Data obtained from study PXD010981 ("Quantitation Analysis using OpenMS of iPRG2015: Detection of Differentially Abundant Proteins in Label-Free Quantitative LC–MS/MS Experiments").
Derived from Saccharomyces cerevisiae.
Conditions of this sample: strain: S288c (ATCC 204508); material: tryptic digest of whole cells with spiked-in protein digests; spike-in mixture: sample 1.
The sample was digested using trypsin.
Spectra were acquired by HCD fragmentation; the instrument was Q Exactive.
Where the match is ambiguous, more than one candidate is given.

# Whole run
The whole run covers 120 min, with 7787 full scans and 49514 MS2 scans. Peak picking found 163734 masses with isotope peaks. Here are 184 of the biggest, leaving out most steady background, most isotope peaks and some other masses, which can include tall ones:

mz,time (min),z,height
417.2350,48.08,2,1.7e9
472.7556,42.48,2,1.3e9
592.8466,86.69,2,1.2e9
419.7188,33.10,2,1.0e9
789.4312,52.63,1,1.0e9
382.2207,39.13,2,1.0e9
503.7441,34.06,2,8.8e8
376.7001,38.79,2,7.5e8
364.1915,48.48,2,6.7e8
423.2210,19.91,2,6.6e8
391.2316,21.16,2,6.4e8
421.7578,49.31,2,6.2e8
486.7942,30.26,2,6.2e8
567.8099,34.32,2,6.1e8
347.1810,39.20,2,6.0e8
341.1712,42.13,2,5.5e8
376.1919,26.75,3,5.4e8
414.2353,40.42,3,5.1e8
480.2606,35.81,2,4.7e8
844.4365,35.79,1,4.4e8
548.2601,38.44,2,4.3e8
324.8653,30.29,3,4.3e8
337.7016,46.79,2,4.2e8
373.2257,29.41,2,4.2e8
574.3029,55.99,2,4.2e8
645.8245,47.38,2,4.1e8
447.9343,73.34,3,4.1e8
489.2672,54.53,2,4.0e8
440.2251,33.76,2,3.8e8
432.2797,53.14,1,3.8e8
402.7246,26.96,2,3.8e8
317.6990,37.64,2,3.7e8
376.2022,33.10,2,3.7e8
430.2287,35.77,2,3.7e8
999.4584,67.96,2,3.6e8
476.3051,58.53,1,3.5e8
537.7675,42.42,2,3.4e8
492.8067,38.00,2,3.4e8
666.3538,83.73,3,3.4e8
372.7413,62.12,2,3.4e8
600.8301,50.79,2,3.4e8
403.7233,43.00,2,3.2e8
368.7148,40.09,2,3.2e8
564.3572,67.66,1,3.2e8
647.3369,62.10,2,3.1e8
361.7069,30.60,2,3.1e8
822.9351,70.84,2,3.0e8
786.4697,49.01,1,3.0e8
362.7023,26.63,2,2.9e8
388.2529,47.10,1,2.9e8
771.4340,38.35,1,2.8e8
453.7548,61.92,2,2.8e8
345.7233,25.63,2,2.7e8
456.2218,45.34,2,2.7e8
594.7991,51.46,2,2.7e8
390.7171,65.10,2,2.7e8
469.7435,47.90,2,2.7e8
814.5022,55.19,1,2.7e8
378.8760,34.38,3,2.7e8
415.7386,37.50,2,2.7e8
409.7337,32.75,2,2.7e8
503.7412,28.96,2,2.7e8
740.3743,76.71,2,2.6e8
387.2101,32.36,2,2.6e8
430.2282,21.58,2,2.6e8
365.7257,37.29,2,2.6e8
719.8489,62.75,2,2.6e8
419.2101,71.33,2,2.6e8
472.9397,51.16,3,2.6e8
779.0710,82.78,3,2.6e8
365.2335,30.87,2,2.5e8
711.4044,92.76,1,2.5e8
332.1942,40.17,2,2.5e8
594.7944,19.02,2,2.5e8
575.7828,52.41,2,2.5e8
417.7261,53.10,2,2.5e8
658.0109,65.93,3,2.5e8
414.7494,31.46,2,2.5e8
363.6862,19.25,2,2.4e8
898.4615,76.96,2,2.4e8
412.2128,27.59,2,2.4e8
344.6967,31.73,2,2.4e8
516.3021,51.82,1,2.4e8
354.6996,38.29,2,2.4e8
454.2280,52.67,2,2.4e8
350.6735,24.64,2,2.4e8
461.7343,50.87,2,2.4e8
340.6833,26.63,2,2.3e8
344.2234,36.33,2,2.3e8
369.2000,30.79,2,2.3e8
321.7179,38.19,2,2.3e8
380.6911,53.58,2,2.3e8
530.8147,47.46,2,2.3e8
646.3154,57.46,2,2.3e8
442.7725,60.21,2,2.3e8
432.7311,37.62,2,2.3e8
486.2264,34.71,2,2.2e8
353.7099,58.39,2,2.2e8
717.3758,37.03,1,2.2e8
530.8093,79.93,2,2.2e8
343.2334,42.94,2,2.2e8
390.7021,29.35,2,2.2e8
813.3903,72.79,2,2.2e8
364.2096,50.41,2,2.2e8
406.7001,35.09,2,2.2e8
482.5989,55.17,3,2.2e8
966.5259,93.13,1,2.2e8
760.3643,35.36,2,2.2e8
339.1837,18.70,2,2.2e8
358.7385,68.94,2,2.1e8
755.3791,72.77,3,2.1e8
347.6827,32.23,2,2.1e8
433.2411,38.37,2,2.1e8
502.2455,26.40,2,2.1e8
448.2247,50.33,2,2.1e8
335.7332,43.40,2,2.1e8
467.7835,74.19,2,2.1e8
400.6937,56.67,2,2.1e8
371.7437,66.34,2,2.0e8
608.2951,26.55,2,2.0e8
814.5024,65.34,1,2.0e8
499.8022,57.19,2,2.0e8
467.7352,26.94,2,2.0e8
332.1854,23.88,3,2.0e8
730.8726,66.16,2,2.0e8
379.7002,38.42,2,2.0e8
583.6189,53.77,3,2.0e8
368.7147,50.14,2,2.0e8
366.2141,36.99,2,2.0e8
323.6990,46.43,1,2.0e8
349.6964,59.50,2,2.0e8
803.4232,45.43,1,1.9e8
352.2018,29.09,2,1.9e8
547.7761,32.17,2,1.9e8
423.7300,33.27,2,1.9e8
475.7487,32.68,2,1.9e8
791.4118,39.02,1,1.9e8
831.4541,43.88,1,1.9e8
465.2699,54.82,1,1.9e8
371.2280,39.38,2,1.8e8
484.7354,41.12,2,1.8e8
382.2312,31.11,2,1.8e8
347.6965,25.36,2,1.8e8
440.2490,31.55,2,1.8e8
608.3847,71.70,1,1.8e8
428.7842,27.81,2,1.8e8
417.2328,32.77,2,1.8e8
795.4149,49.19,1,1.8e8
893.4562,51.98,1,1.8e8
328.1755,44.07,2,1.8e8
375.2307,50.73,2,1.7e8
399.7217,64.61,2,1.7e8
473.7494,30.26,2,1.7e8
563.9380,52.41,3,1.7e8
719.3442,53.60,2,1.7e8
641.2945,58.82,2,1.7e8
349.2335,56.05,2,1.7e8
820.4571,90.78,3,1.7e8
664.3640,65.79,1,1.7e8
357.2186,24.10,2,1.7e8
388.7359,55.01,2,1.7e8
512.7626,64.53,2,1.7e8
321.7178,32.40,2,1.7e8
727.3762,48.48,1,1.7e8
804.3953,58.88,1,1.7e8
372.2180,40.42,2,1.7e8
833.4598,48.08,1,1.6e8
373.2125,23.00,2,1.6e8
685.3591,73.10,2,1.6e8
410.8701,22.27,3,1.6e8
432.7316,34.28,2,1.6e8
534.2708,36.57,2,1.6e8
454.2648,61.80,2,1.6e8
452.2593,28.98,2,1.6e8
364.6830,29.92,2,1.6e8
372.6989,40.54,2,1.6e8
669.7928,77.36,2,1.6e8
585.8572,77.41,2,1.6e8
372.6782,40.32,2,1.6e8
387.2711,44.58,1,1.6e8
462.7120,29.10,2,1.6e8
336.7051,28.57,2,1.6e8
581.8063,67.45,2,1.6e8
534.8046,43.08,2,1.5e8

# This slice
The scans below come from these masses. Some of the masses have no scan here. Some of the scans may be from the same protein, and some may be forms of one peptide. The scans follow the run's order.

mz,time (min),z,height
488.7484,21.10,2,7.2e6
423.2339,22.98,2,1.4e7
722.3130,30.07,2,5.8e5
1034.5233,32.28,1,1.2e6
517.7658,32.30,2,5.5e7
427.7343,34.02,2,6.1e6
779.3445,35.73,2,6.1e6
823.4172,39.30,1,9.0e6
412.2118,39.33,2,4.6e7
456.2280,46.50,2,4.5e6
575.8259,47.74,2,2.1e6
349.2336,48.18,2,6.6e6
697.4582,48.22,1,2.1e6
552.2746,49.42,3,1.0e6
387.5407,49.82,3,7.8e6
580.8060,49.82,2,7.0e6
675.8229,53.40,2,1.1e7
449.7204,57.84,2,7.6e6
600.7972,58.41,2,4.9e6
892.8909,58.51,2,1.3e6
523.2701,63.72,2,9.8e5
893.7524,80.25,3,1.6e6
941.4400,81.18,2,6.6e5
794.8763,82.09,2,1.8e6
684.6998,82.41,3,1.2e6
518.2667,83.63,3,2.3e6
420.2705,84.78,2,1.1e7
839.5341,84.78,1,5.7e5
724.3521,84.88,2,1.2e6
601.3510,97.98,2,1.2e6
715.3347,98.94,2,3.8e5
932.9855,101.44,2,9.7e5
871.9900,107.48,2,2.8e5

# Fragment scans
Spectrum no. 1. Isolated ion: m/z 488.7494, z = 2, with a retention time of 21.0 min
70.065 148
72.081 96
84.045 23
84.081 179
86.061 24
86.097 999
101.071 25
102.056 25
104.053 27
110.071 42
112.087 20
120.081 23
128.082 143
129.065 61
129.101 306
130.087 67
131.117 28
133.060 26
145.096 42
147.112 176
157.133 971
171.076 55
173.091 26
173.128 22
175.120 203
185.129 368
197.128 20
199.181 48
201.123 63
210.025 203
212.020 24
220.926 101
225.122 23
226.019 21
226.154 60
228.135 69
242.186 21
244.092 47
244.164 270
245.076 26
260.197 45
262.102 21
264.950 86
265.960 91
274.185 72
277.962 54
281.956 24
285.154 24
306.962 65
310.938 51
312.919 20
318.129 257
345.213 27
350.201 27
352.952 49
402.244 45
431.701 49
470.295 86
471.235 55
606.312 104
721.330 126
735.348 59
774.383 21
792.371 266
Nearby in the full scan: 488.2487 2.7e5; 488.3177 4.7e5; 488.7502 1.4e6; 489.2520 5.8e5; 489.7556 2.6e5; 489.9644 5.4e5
Potential peptides:
1. ALADSSSTPK - 99%
Source protein: 3,4-dihydroxy-2-butanone 4-phosphate synthase (RIB3, Q99258)
Peak annotations: 70.07 Imm-P | 84.08 Imm-K-NH3 | 86.10 Imm-L/I | 129.10 y1-H2O | 130.09 y1-NH3 | 147.11 y1 | 157.13 a2 | 185.13 b2 | 226.15 y2-H2O | 244.09 internal SSS-H2O | 244.16 y2 | 262.10 internal SSS | 345.21 y3 | 606.31 y6 | 721.33 y7 | 792.37 y8

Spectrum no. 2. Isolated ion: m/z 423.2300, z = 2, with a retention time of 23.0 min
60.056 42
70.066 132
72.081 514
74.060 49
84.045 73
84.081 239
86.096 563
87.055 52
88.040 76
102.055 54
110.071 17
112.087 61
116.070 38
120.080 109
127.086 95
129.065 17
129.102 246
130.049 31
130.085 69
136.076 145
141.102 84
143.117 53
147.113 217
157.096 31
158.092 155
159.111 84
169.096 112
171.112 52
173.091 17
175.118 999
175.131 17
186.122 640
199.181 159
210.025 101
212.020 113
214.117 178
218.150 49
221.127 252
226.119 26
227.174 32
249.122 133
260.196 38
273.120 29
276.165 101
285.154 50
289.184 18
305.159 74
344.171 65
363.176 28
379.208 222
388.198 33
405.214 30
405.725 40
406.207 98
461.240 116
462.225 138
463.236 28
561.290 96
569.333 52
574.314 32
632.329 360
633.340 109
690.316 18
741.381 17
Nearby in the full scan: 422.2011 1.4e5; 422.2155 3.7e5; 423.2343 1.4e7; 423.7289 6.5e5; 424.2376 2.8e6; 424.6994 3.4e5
Potential peptides:
1. NVAVTADR - 90%
Source protein: tRNA (guanosine(18)-2'-O)-methyltransferase (TRM3, Q07527)
Peak annotations: 72.08 Imm-V | 74.06 Imm-T | 87.06 a1 | 88.04 Imm-D | 112.09 Imm-R-NH3 | 143.12 internal VA-CO | 158.09 y1-NH3 | 171.11 internal VA | 173.09 internal TA | 175.12 y1 | 186.12 a2 | 214.12 b2 | 273.12 y2-NH3 | 285.15 b3 | 462.23 y4 | 561.29 y5 | 632.33 y6

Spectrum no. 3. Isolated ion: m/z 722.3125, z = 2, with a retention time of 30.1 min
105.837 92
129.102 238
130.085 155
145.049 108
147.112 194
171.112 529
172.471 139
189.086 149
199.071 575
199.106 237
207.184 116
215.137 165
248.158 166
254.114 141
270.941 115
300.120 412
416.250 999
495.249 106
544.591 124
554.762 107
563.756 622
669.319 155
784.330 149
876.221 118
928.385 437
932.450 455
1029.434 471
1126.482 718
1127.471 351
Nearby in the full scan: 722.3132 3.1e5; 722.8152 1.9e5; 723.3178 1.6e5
Potential peptides:
1. DTTPTGSDSSSFNK - 90%
Source protein: Protein AIR1 (AIR1, P40507)
Peak annotations: 129.10 y1-H2O | 130.09 y1-NH3 | 147.11 y1 | 171.11 internal TP-CO | 189.09 a2 | 199.07 b2-H2O | 199.11 internal TP | 300.12 b3-H2O | 495.25 y4 | 563.76 y11++ | 669.32 y6 | 784.33 y7 | 928.39 y9 | 1029.43 y10 | 1126.48 y11

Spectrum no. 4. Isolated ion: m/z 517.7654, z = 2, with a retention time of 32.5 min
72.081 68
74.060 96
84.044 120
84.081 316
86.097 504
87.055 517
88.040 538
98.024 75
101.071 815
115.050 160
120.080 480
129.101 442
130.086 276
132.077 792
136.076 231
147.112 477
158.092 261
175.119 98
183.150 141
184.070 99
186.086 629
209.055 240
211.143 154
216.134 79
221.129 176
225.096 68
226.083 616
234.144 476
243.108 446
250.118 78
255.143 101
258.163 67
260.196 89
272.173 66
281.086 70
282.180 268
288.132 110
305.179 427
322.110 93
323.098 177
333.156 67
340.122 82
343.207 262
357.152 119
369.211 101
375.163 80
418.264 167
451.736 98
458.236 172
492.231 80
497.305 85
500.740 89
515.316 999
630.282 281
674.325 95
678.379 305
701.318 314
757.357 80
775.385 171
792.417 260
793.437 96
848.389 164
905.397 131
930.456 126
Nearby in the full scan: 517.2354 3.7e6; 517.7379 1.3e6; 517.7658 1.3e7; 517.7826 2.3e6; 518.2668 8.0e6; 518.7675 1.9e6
Potential peptides:
1. NQNYPLASK - 99%
Source protein: Inosine-5'-monophosphate dehydrogenase 3 (IMD3, P50095) (or a close relative)
Peak annotations: 84.04 Imm-Q-NH3 | 84.08 Imm-K-NH3 | 86.10 Imm-L/I | 87.06 a1 | 101.07 Imm-Q | 129.10 y1-H2O | 130.09 y1-NH3 | 136.08 Imm-Y | 147.11 y1 | 183.15 internal PL-CO | 211.14 internal PL | 216.13 y2-H2O | 225.10 b2-H2O | 226.08 b2-NH3 | 234.14 y2 | 243.11 b2 | 258.16 y5++ | 282.18 internal PLA | 305.18 y3 | 340.12 b3-NH3 | 357.15 b3 | 369.21 internal PLAS | 375.16 internal NYP | 418.26 y4 | 451.74 y8-H2O++ | 497.31 y5-H2O | 515.32 y5 | 678.38 y6 | 792.42 y7

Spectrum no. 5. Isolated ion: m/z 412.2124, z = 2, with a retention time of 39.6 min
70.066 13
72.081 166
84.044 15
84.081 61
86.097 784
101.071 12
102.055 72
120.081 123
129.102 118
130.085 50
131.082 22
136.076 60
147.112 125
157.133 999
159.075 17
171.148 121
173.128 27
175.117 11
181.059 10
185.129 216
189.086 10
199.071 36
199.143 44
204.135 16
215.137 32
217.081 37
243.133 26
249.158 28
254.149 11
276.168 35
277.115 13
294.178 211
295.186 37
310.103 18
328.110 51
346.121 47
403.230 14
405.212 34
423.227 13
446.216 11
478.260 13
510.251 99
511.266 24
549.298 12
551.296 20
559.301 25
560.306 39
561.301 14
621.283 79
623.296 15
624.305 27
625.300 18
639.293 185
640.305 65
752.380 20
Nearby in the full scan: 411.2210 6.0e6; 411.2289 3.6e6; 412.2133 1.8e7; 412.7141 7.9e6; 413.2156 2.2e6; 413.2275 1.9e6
Potential peptides:
1. ALESEFK - 99%
Source protein: Serine hydroxymethyltransferase, cytosolic (SHM2, P37291)
Peak annotations: 84.04 Imm-E-H2O | 84.08 Imm-K-NH3 | 86.10 Imm-L/I | 102.06 Imm-E | 120.08 Imm-F | 129.10 y1-H2O | 130.09 y1-NH3 | 147.11 y1 | 157.13 a2 | 185.13 b2 | 189.09 internal ES-CO | 199.07 internal ES-H2O | 215.14 internal LE-CO | 217.08 internal ES | 243.13 internal LE | 276.17 y2-H2O | 277.12 internal EF | 294.18 y2 | 328.11 internal ESE-H2O | 346.12 internal ESE | 405.21 y3-H2O | 423.23 y3 | 510.25 y4 | 621.28 y5-H2O | 639.29 y5 | 752.38 y6

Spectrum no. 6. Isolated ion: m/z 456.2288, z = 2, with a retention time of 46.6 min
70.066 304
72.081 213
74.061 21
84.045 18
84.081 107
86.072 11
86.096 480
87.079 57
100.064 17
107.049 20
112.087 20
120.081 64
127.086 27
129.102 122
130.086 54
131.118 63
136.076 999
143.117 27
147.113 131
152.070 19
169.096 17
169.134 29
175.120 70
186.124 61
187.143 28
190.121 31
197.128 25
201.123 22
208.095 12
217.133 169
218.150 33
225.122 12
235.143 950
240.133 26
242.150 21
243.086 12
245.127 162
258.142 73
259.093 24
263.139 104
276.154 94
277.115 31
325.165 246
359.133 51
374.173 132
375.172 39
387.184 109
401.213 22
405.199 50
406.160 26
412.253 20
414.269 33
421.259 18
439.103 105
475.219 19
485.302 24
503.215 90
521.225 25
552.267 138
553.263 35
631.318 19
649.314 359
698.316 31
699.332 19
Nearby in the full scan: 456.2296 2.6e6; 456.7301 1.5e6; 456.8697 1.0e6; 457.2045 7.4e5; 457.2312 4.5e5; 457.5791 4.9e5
Potential peptides:
1. YVPFEEK - 98%
Source protein: NADPH-dependent aldose reductase GRE3 (GRE3, P38715)
Peak annotations: 70.07 Imm-P | 72.08 Imm-V | 84.05 Imm-E-H2O | 84.08 Imm-K-NH3 | 120.08 Imm-F | 129.10 y1-H2O | 130.09 y1-NH3 | 136.08 Imm-Y | 147.11 y1 | 169.13 internal VP-CO | 197.13 internal VP | 235.14 a2 | 245.13 b2-H2O | 258.14 y2-H2O | 259.09 internal EE | 263.14 b2 | 276.15 y2 | 325.17 y5++ | 374.17 internal PFE | 387.18 y3-H2O | 405.20 y3 | 406.16 internal FEE | 503.22 internal PFEE | 552.27 y4 | 631.32 y5-H2O | 649.31 y5

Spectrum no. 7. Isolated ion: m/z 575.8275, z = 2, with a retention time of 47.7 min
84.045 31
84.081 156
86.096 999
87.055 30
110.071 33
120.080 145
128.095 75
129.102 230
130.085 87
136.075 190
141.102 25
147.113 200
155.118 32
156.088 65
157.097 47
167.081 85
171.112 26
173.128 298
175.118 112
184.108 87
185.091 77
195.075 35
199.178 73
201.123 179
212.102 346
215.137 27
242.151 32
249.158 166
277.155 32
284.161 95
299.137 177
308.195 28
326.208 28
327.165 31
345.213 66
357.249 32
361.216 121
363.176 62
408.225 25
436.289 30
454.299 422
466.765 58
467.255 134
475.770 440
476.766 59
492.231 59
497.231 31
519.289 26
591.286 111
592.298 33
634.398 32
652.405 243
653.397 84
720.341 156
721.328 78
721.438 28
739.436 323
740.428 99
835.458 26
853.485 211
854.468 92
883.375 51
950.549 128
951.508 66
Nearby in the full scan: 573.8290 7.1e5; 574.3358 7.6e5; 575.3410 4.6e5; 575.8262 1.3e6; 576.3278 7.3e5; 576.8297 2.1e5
Potential peptides:
1. LSPNSPTPPLK - 99%
Source protein: Chromo domain-containing protein 1 (CHD1, P32657)
Peak annotations: 84.08 Imm-K-NH3 | 86.10 Imm-L/I | 87.06 Imm-N | 129.10 y1-H2O | 130.09 y1-NH3 | 147.11 y1 | 157.10 internal SP-CO | 167.08 internal SP-H2O | 173.13 a2 | 184.11 internal PN-CO | 185.09 internal SP | 201.12 b2 | 212.10 internal PN | 299.14 internal SPN | 308.20 internal PPL | 357.25 y3 | 361.22 y7-H2O++ | 454.30 y4 | 466.77 y9-H2O++ | 467.26 y9-NH3++ | 475.77 y9++ | 519.29 y10++ | 634.40 y6-H2O | 652.41 y6 | 721.44 y7-H2O | 739.44 y7 | 835.46 y8-H2O | 853.49 y8 | 950.55 y9

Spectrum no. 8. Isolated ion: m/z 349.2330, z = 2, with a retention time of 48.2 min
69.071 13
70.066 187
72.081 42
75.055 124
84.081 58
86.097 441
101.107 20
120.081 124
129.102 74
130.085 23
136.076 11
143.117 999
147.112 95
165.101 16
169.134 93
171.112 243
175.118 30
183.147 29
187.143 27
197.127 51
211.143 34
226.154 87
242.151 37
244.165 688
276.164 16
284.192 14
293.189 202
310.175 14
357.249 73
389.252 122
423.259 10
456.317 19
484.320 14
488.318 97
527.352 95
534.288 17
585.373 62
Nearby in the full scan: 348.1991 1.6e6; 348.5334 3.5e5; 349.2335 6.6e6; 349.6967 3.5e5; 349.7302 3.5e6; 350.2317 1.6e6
Potential peptides:
1. GIAVIPK - 98%
Source protein: NADPH-dependent aldose reductase GRE3 (GRE3, P38715)
Peak annotations: 70.07 Imm-P | 72.08 Imm-V | 84.08 Imm-K-NH3 | 86.10 Imm-L/I | 101.11 Imm-K | 129.10 y1-H2O | 130.09 y1-NH3 | 143.12 a2 | 147.11 y1 | 171.11 b2 | 183.15 internal IP-CO | 211.14 internal IP | 226.15 y2-H2O | 242.15 b3 | 244.17 y2 | 357.25 y3 | 456.32 y4 | 527.35 y5

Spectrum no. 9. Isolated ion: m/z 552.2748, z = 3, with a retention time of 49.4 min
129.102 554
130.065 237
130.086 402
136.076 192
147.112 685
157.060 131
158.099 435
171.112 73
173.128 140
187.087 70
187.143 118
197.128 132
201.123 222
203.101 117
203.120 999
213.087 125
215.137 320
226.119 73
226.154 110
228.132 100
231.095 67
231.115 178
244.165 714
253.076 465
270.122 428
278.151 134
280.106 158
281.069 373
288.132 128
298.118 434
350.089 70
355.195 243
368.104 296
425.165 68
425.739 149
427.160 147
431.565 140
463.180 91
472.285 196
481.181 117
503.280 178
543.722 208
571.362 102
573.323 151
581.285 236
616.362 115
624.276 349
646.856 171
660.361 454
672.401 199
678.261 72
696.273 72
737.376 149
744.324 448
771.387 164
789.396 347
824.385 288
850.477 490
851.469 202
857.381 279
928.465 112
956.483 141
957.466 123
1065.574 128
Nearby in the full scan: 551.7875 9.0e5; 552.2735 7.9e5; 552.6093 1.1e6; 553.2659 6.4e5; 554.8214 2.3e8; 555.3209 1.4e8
Potential peptides:
1. MVETETNPHLNIEK - 90%
Source protein: Putative uncharacterized protein YHR045W (YHR045W, P38775)
Peak annotations: 129.10 y1-H2O | 130.09 y1-NH3 | 147.11 y1 | 203.12 a2 | 231.12 b2 | 425.74 y7++ | 503.28 y4 | 616.36 y5 | 850.48 y7 | 1065.57 y9

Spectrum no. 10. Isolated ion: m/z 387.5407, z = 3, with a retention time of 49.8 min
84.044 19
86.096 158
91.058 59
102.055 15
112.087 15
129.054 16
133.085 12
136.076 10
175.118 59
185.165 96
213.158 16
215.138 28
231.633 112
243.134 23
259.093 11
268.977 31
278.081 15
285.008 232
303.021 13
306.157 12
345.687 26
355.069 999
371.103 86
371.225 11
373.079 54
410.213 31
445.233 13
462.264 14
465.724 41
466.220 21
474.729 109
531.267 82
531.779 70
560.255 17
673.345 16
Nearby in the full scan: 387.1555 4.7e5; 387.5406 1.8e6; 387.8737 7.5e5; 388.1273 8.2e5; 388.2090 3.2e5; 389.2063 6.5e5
Potential peptides:
1. VLEELDMRR - 99%
Source protein: ATP-dependent RNA helicase SUB2 (SUB2, Q07478)
Peak annotations: 84.04 Imm-E-H2O | 86.10 Imm-L/I | 102.06 Imm-E | 112.09 Imm-R-NH3 | 175.12 y1 | 185.17 a2 | 213.16 b2 | 231.63 y3++ | 345.69 y5++ | 410.21 y6++ | 445.23 y3-NH3 | 462.26 y3 | 465.72 y7-H2O++ | 466.22 y7-NH3++ | 474.73 y7++ | 531.27 y8++ | 560.26 y4-NH3 | 673.35 y5-NH3

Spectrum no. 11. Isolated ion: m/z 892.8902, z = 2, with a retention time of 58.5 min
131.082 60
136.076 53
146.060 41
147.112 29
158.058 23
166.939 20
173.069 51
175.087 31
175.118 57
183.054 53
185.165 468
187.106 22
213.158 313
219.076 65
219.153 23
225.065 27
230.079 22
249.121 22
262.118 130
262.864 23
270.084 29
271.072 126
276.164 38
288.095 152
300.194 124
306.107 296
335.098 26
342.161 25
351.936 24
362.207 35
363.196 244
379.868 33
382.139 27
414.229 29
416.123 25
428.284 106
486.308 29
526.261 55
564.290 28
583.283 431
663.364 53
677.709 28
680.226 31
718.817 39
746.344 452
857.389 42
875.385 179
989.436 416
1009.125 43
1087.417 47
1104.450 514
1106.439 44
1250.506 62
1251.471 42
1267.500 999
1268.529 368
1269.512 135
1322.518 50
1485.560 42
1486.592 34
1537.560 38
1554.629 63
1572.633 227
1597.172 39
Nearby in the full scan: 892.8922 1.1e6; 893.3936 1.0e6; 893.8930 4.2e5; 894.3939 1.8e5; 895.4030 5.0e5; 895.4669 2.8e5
Potential peptides: no reliable match

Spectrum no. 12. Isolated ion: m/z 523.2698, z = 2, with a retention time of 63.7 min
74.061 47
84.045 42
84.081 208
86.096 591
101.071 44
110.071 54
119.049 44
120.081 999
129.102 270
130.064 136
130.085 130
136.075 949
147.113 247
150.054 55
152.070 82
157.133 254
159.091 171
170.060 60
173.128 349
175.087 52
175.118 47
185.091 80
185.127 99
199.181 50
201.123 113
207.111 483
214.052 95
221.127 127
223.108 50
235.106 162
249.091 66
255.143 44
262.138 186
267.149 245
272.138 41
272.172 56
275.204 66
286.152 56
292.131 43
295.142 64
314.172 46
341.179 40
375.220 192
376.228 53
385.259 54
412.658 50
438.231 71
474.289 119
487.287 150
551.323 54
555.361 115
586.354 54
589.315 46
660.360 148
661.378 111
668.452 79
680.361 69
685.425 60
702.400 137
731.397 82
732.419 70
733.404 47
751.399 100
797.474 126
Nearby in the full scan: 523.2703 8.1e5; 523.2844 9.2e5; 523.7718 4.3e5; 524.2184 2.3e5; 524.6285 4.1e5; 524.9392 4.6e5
Potential peptides:
1. FFAEIYQK - 99%
Source protein: tRNA (guanosine(18)-2'-O)-methyltransferase (TRM3, Q07527)
Peak annotations: 84.05 Imm-E-H2O | 84.08 Imm-K-NH3 | 86.10 Imm-L/I | 101.07 Imm-Q | 120.08 Imm-F | 129.10 y1-H2O | 130.09 y1-NH3 | 136.08 Imm-Y | 147.11 y1 | 267.15 a2 | 295.14 b2 | 314.17 internal AEI | 438.23 y3 | 551.32 y4 | 680.36 y5 | 751.40 y6

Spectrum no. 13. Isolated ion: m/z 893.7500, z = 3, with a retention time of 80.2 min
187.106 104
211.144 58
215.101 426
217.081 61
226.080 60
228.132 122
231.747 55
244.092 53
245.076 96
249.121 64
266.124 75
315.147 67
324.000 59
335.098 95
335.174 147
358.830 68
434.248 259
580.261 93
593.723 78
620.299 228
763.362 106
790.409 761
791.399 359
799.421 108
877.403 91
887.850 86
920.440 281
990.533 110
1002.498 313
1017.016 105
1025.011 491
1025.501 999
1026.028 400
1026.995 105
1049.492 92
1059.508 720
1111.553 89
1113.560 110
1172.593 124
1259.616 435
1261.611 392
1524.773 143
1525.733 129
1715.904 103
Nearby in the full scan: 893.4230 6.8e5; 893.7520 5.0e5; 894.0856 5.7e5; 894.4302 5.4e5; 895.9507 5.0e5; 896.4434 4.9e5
Potential peptides:
1. VDENGDPIWQHQ[Deamidated]SLGPDGLGEVGMK - 80%
2. VDEN[Deamidated]GDPIWQHQSLGPDGLGEVGMK - 10%
Source protein: DNA-directed RNA polymerase III subunit RPC2 (RET1, P22276)
Peak annotations (top candidate): 187.11 a2 | 211.14 internal PI | 215.10 b2 | 217.08 internal Q[Deamidated]S | 226.08 internal EN-H2O | 228.13 internal GLG | 244.09 internal EN | 245.08 internal DE | 266.12 internal QH | 315.15 internal WQ | 335.17 y3 | 434.25 y4 | 620.30 y6 | 763.36 y15++ | 790.41 y8 | 920.44 y17++ | 1002.50 y10 | 1025.50 y19++ | 1059.51 y11 | 1172.59 y12 | 1259.62 y13 | 1525.73 y15

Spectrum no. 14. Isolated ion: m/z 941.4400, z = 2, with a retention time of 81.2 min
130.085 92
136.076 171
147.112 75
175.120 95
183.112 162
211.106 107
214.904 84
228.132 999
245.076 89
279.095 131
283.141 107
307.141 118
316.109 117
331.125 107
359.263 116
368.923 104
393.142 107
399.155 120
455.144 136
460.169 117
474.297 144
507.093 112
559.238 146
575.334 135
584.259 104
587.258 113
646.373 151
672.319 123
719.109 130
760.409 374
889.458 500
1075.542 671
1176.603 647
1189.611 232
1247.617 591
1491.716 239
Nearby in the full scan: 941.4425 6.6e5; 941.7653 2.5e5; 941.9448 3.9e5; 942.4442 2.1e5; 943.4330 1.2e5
Potential peptides:
1. LNYDEATWENATDIVK - 90%
Source protein: Chromo domain-containing protein 1 (CHD1, P32657)
Peak annotations: 130.09 y1-NH3 | 136.08 Imm-Y | 147.11 y1 | 211.11 b2-NH3 | 228.13 b2 | 245.08 internal DE | 279.10 internal YD | 316.11 internal DEA | 359.26 y3 | 474.30 y4 | 575.33 y5 | 646.37 y6 | 760.41 y7 | 889.46 y8 | 1075.54 y9 | 1176.60 y10 | 1247.62 y11 | 1491.72 y13

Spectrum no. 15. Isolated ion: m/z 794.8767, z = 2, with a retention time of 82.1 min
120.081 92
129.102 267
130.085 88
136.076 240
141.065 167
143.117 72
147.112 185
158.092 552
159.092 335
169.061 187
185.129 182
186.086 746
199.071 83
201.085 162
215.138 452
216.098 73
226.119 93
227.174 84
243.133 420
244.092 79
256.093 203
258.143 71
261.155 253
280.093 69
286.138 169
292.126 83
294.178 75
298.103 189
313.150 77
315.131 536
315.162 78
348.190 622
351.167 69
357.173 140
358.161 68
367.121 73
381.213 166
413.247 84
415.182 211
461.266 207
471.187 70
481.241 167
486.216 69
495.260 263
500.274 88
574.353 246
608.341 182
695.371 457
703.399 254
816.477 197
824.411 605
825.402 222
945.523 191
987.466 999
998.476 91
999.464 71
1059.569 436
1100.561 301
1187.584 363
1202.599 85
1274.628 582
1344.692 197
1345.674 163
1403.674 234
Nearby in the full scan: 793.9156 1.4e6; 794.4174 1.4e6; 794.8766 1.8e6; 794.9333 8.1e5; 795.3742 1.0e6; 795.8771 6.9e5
Potential peptides:
1. NAESSLYESLNSFK - 99%
Source protein: Chromo domain-containing protein 1 (CHD1, P32657)
Peak annotations: 120.08 Imm-F | 129.10 y1-H2O | 130.09 y1-NH3 | 136.08 Imm-Y | 147.11 y1 | 158.09 a2 | 169.06 b2-NH3 | 186.09 b2 | 201.09 internal AE | 294.18 y2 | 298.10 b3-NH3 | 315.13 b3 | 381.21 y3 | 471.19 b5-H2O | 495.26 y4 | 608.34 y5 | 695.37 y6 | 824.41 y7 | 987.47 y8 | 1100.56 y9 | 1187.58 y10 | 1274.63 y11 | 1403.67 y12

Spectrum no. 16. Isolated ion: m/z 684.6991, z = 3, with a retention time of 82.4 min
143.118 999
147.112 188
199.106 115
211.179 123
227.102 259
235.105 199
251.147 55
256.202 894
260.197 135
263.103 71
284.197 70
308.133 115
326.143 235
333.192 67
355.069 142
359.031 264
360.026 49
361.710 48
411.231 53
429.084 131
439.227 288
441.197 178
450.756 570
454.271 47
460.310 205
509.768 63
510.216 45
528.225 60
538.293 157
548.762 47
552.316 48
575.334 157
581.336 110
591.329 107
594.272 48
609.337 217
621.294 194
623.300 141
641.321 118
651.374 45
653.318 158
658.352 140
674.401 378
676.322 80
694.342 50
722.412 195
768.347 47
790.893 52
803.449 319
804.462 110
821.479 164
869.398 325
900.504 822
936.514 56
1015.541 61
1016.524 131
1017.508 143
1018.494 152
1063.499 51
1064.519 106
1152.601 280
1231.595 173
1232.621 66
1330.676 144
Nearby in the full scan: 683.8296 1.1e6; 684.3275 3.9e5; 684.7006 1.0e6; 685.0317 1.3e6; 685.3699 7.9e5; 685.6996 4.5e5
Potential peptides:
1. [Carbamidomethyl]-LITSHLVDTDPEVDSIIK - 70%
Source protein: Serine hydroxymethyltransferase, cytosolic (SHM2, P37291), if the peptide is right
Peak annotations: 143.12 a1 | 147.11 y1 | 199.11 internal PE-CO | 227.10 internal PE | 251.15 internal HL | 256.20 a2 | 260.20 y2 | 284.20 b2 | 308.13 internal TSH-H2O | 326.14 internal TSH | 361.71 b6++ | 439.23 internal ITSH | 441.20 internal DPEV | 450.76 y8++ | 454.27 b4-H2O | 460.31 y4 | 528.23 internal PEVDS | 575.33 y5 | 581.34 a5 | 591.33 b5-H2O | 609.34 b5 | 674.40 y6 | 722.41 b6 | 803.45 y7 | 821.48 b7 | 900.50 y8 | 936.51 b8 | 1015.54 y9 | 1152.60 b10 | 1231.60 y11 | 1330.68 y12

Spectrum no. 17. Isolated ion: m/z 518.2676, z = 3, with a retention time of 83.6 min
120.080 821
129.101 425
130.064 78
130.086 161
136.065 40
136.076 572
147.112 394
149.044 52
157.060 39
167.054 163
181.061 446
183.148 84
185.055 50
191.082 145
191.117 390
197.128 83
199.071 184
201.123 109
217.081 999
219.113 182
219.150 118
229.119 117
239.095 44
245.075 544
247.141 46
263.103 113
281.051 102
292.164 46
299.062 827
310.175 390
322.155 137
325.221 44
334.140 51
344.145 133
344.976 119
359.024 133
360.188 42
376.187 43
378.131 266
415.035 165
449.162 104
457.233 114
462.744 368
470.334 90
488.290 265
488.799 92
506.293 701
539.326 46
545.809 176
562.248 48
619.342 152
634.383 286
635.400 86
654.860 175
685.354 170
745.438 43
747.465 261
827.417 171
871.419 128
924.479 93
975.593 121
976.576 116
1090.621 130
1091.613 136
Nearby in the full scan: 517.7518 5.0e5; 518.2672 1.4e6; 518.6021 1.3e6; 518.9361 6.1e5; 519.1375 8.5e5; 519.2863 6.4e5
Potential peptides:
1. DEAFDDLLKPVYK - 99%
Source protein: DNA-directed RNA polymerase III subunit RPC2 (RET1, P22276)
Peak annotations: 120.08 Imm-F | 129.10 y1-H2O | 130.09 y1-NH3 | 136.08 Imm-Y | 147.11 y1 | 191.12 internal AF-CO | 197.13 internal PV | 201.12 internal DL-CO | 217.08 a2 | 219.11 internal AF | 229.12 internal DL | 245.08 b2 | 263.10 internal FD | 292.16 y2-H2O | 310.18 y2 | 325.22 internal KPV | 334.14 internal AFD | 344.15 internal DDL | 360.19 internal PVY | 378.13 internal FDD | 449.16 internal AFDD | 488.29 y8++ | 506.29 y4 | 545.81 y9++ | 619.34 y10++ | 634.38 y5 | 654.86 y11++ | 747.47 y6 | 975.59 y8 | 1090.62 y9

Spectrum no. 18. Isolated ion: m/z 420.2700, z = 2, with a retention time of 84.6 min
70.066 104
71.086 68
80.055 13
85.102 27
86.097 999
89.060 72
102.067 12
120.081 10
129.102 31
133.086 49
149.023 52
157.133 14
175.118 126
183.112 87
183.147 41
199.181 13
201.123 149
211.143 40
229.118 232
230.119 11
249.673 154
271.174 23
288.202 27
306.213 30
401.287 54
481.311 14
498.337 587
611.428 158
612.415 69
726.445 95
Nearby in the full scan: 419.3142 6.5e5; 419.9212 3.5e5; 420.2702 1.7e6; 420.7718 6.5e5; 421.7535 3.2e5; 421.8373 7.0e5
Potential peptides:
1. LDLPLLR - 99%
Source protein: 3,4-dihydroxy-2-butanone 4-phosphate synthase (RIB3, Q99258)
Peak annotations: 70.07 Imm-P | 86.10 Imm-L/I | 175.12 y1 | 183.15 internal LP-CO | 201.12 a2 | 211.14 internal LP | 229.12 b2 | 249.67 y4++ | 271.17 y2-NH3 | 288.20 y2 | 306.21 y5++ | 401.29 y3 | 481.31 y4-NH3 | 498.34 y4 | 611.43 y5 | 726.45 y6

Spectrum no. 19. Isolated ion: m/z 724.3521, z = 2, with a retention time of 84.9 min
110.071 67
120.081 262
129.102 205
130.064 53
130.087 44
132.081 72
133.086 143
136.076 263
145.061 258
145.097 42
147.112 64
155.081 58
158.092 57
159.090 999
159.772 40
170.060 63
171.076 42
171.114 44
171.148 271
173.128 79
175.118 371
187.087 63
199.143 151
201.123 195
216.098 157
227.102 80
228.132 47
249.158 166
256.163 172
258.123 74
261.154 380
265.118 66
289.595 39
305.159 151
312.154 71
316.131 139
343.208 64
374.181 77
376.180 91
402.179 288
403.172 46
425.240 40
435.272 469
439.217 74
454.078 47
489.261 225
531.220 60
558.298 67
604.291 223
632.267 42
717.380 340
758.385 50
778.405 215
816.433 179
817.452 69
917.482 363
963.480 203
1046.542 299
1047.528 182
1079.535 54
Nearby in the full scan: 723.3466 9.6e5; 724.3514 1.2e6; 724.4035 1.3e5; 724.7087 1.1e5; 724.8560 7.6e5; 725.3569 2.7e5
Potential peptides:
1. SGAWETVLDLDNK - 99%
Source protein: tRNA (guanosine(18)-2'-O)-methyltransferase (TRM3, Q07527)
Peak annotations: 129.10 y1-H2O | 130.09 y1-NH3 | 145.06 b2 | 147.11 y1 | 159.09 Imm-W | 173.13 internal TV-CO | 201.12 internal TV | 216.10 b3 | 258.12 internal AW | 261.15 y2 | 316.13 internal WE | 374.18 a4 | 376.18 y3 | 402.18 b4 | 489.26 y4 | 531.22 b5 | 604.29 y5 | 632.27 b6 | 717.38 y6 | 816.43 y7 | 917.48 y8 | 1046.54 y9

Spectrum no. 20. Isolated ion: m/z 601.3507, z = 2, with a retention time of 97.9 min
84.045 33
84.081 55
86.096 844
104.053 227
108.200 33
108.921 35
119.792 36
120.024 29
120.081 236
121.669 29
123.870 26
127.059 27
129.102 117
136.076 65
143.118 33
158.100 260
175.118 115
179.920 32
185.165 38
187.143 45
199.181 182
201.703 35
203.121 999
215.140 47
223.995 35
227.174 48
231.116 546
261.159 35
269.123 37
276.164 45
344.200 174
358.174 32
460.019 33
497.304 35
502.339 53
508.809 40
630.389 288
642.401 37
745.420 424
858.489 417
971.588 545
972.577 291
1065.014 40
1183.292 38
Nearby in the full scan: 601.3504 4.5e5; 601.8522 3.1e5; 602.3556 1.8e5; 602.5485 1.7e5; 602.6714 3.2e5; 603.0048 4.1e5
Potential peptides:
1. MVLLDQLLTR - 99%
Source protein: Chromo domain-containing protein 1 (CHD1, P32657)
Peak annotations: 84.05 Imm-Q-NH3 | 86.10 Imm-L/I | 104.05 Imm-M | 175.12 y1 | 187.14 internal LT-CO | 199.18 internal LL-CO | 203.12 a2 | 215.14 internal LT | 227.17 internal LL | 231.12 b2 | 276.16 y2 | 344.20 b3 | 502.34 y4 | 630.39 y5 | 745.42 y6 | 858.49 y7 | 971.59 y8

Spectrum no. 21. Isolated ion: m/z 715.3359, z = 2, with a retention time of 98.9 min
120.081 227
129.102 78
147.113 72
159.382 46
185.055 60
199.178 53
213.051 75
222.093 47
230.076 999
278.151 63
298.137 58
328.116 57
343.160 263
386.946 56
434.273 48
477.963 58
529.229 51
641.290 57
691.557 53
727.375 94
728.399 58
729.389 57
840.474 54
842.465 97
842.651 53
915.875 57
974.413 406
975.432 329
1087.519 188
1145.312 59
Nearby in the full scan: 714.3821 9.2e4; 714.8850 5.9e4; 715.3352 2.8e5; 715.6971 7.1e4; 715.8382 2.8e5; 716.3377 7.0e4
Potential peptides:
1. DNLLGFETDFMK - 99%
Source protein: Ino eighty subunit 1 (IES1, P43579)
Peak annotations: 120.08 Imm-F | 129.10 y1-H2O | 147.11 y1 | 213.05 b2-NH3 | 230.08 b2 | 278.15 y2 | 343.16 b3 | 641.29 y5 | 974.41 y8 | 1087.52 y9

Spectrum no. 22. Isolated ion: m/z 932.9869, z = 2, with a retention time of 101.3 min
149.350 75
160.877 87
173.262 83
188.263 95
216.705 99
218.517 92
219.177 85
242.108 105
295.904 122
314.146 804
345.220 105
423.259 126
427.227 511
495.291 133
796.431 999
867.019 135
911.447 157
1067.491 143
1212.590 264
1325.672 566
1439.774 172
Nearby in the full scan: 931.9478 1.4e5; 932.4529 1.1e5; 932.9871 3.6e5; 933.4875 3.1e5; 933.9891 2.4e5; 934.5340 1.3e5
Potential peptides:
1. ANQLILSDVDPEFYLK - 90%
Source protein: DNA-directed RNA polymerase III subunit RPC2 (RET1, P22276)
Peak annotations: 314.15 b3 | 423.26 y3 | 427.23 b4 | 796.43 y6 | 911.45 y7 | 1212.59 y10 | 1325.67 y11

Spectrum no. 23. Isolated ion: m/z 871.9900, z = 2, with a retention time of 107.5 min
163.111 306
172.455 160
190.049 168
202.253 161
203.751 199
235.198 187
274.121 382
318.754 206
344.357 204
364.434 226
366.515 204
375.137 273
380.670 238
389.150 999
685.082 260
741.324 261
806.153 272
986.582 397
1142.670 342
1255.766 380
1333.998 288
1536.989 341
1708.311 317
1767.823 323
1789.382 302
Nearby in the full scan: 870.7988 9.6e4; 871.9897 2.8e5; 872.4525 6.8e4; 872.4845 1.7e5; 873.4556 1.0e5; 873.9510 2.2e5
Potential peptides:
1. LC[Carbamidomethyl]DVLGVGLLTVQDIK - 90%
Source protein: tRNA (guanosine(18)-2'-O)-methyltransferase (TRM3, Q07527)
Peak annotations: 274.12 b2 | 389.15 b3 | 986.58 y9 | 1142.67 y11 | 1255.77 y12

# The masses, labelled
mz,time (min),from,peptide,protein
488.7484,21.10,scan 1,ALADSSSTPK,RIB3
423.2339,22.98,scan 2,NVAVTADR,TRM3
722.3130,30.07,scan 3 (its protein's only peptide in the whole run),DTTPTGSDSSSFNK,AIR1 (rests on one peptide)
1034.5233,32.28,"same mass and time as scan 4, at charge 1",NQNYPLASK,IMD3 (or a close relative)
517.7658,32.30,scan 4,NQNYPLASK,IMD3 (or a close relative)
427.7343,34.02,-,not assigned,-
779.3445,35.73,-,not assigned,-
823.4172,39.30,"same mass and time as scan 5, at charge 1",ALESEFK,SHM2
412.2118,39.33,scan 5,ALESEFK,SHM2
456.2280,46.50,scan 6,YVPFEEK,GRE3
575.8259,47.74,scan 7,LSPNSPTPPLK,CHD1
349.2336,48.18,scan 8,GIAVIPK,GRE3
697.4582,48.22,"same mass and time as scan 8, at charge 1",GIAVIPK,GRE3
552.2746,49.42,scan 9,MVETETNPHLNIEK,YHR045W
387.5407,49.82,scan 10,VLEELDMRR,SUB2
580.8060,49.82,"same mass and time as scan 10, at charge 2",VLEELDMRR,SUB2
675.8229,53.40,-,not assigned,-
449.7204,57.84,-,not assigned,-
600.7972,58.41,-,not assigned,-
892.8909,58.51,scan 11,not assigned,-
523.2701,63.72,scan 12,FFAEIYQK,TRM3
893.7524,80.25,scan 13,VDENGDPIWQHQ[Deamidated]SLGPDGLGEVGMK (site uncertain),RET1
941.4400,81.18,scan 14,LNYDEATWENATDIVK,CHD1
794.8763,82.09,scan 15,NAESSLYESLNSFK,CHD1
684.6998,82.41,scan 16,[Carbamidomethyl]-LITSHLVDTDPEVDSIIK (uncertain),"SHM2, if the peptide is right"
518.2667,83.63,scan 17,DEAFDDLLKPVYK,RET1
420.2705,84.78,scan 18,LDLPLLR,RIB3
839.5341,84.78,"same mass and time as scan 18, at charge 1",LDLPLLR,RIB3
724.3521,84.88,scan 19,SGAWETVLDLDNK,TRM3
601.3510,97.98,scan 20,MVLLDQLLTR,CHD1
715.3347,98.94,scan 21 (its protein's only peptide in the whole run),DNLLGFETDFMK,IES1 (rests on one peptide)
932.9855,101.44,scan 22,ANQLILSDVDPEFYLK,RET1
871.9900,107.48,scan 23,LC[Carbamidomethyl]DVLGVGLLTVQDIK,TRM3

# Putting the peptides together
- Scans 1 and 18: 2 peptides of 3,4-dihydroxy-2-butanone 4-phosphate synthase (RIB3, Q99258). These scans cover residues 67-73 and 115-124 of its 208 residues.
- Scans 2, 12, 19 and 23: 4 peptides of tRNA (guanosine(18)-2'-O)-methyltransferase (TRM3, Q07527). These scans cover residues 682-689, 1263-1275, 1305-1320 and 1329-1336 of its 1436 residues.
- Scans 6 and 8: 2 peptides of NADPH-dependent aldose reductase GRE3 (GRE3, P38715). These scans cover residues 118-124 and 270-276 of its 327 residues.
- Scans 7, 14, 15 and 20: 4 peptides of Chromo domain-containing protein 1 (CHD1, P32657). These scans cover residues 314-329, 520-533, 697-706 and 1335-1345 of its 1468 residues.
- Scans 13, 17 and 22: 3 peptides of DNA-directed RNA polymerase III subunit RPC2 (RET1, P22276). These scans cover residues 18-30, 79-94 and 811-835 of its 1149 residues.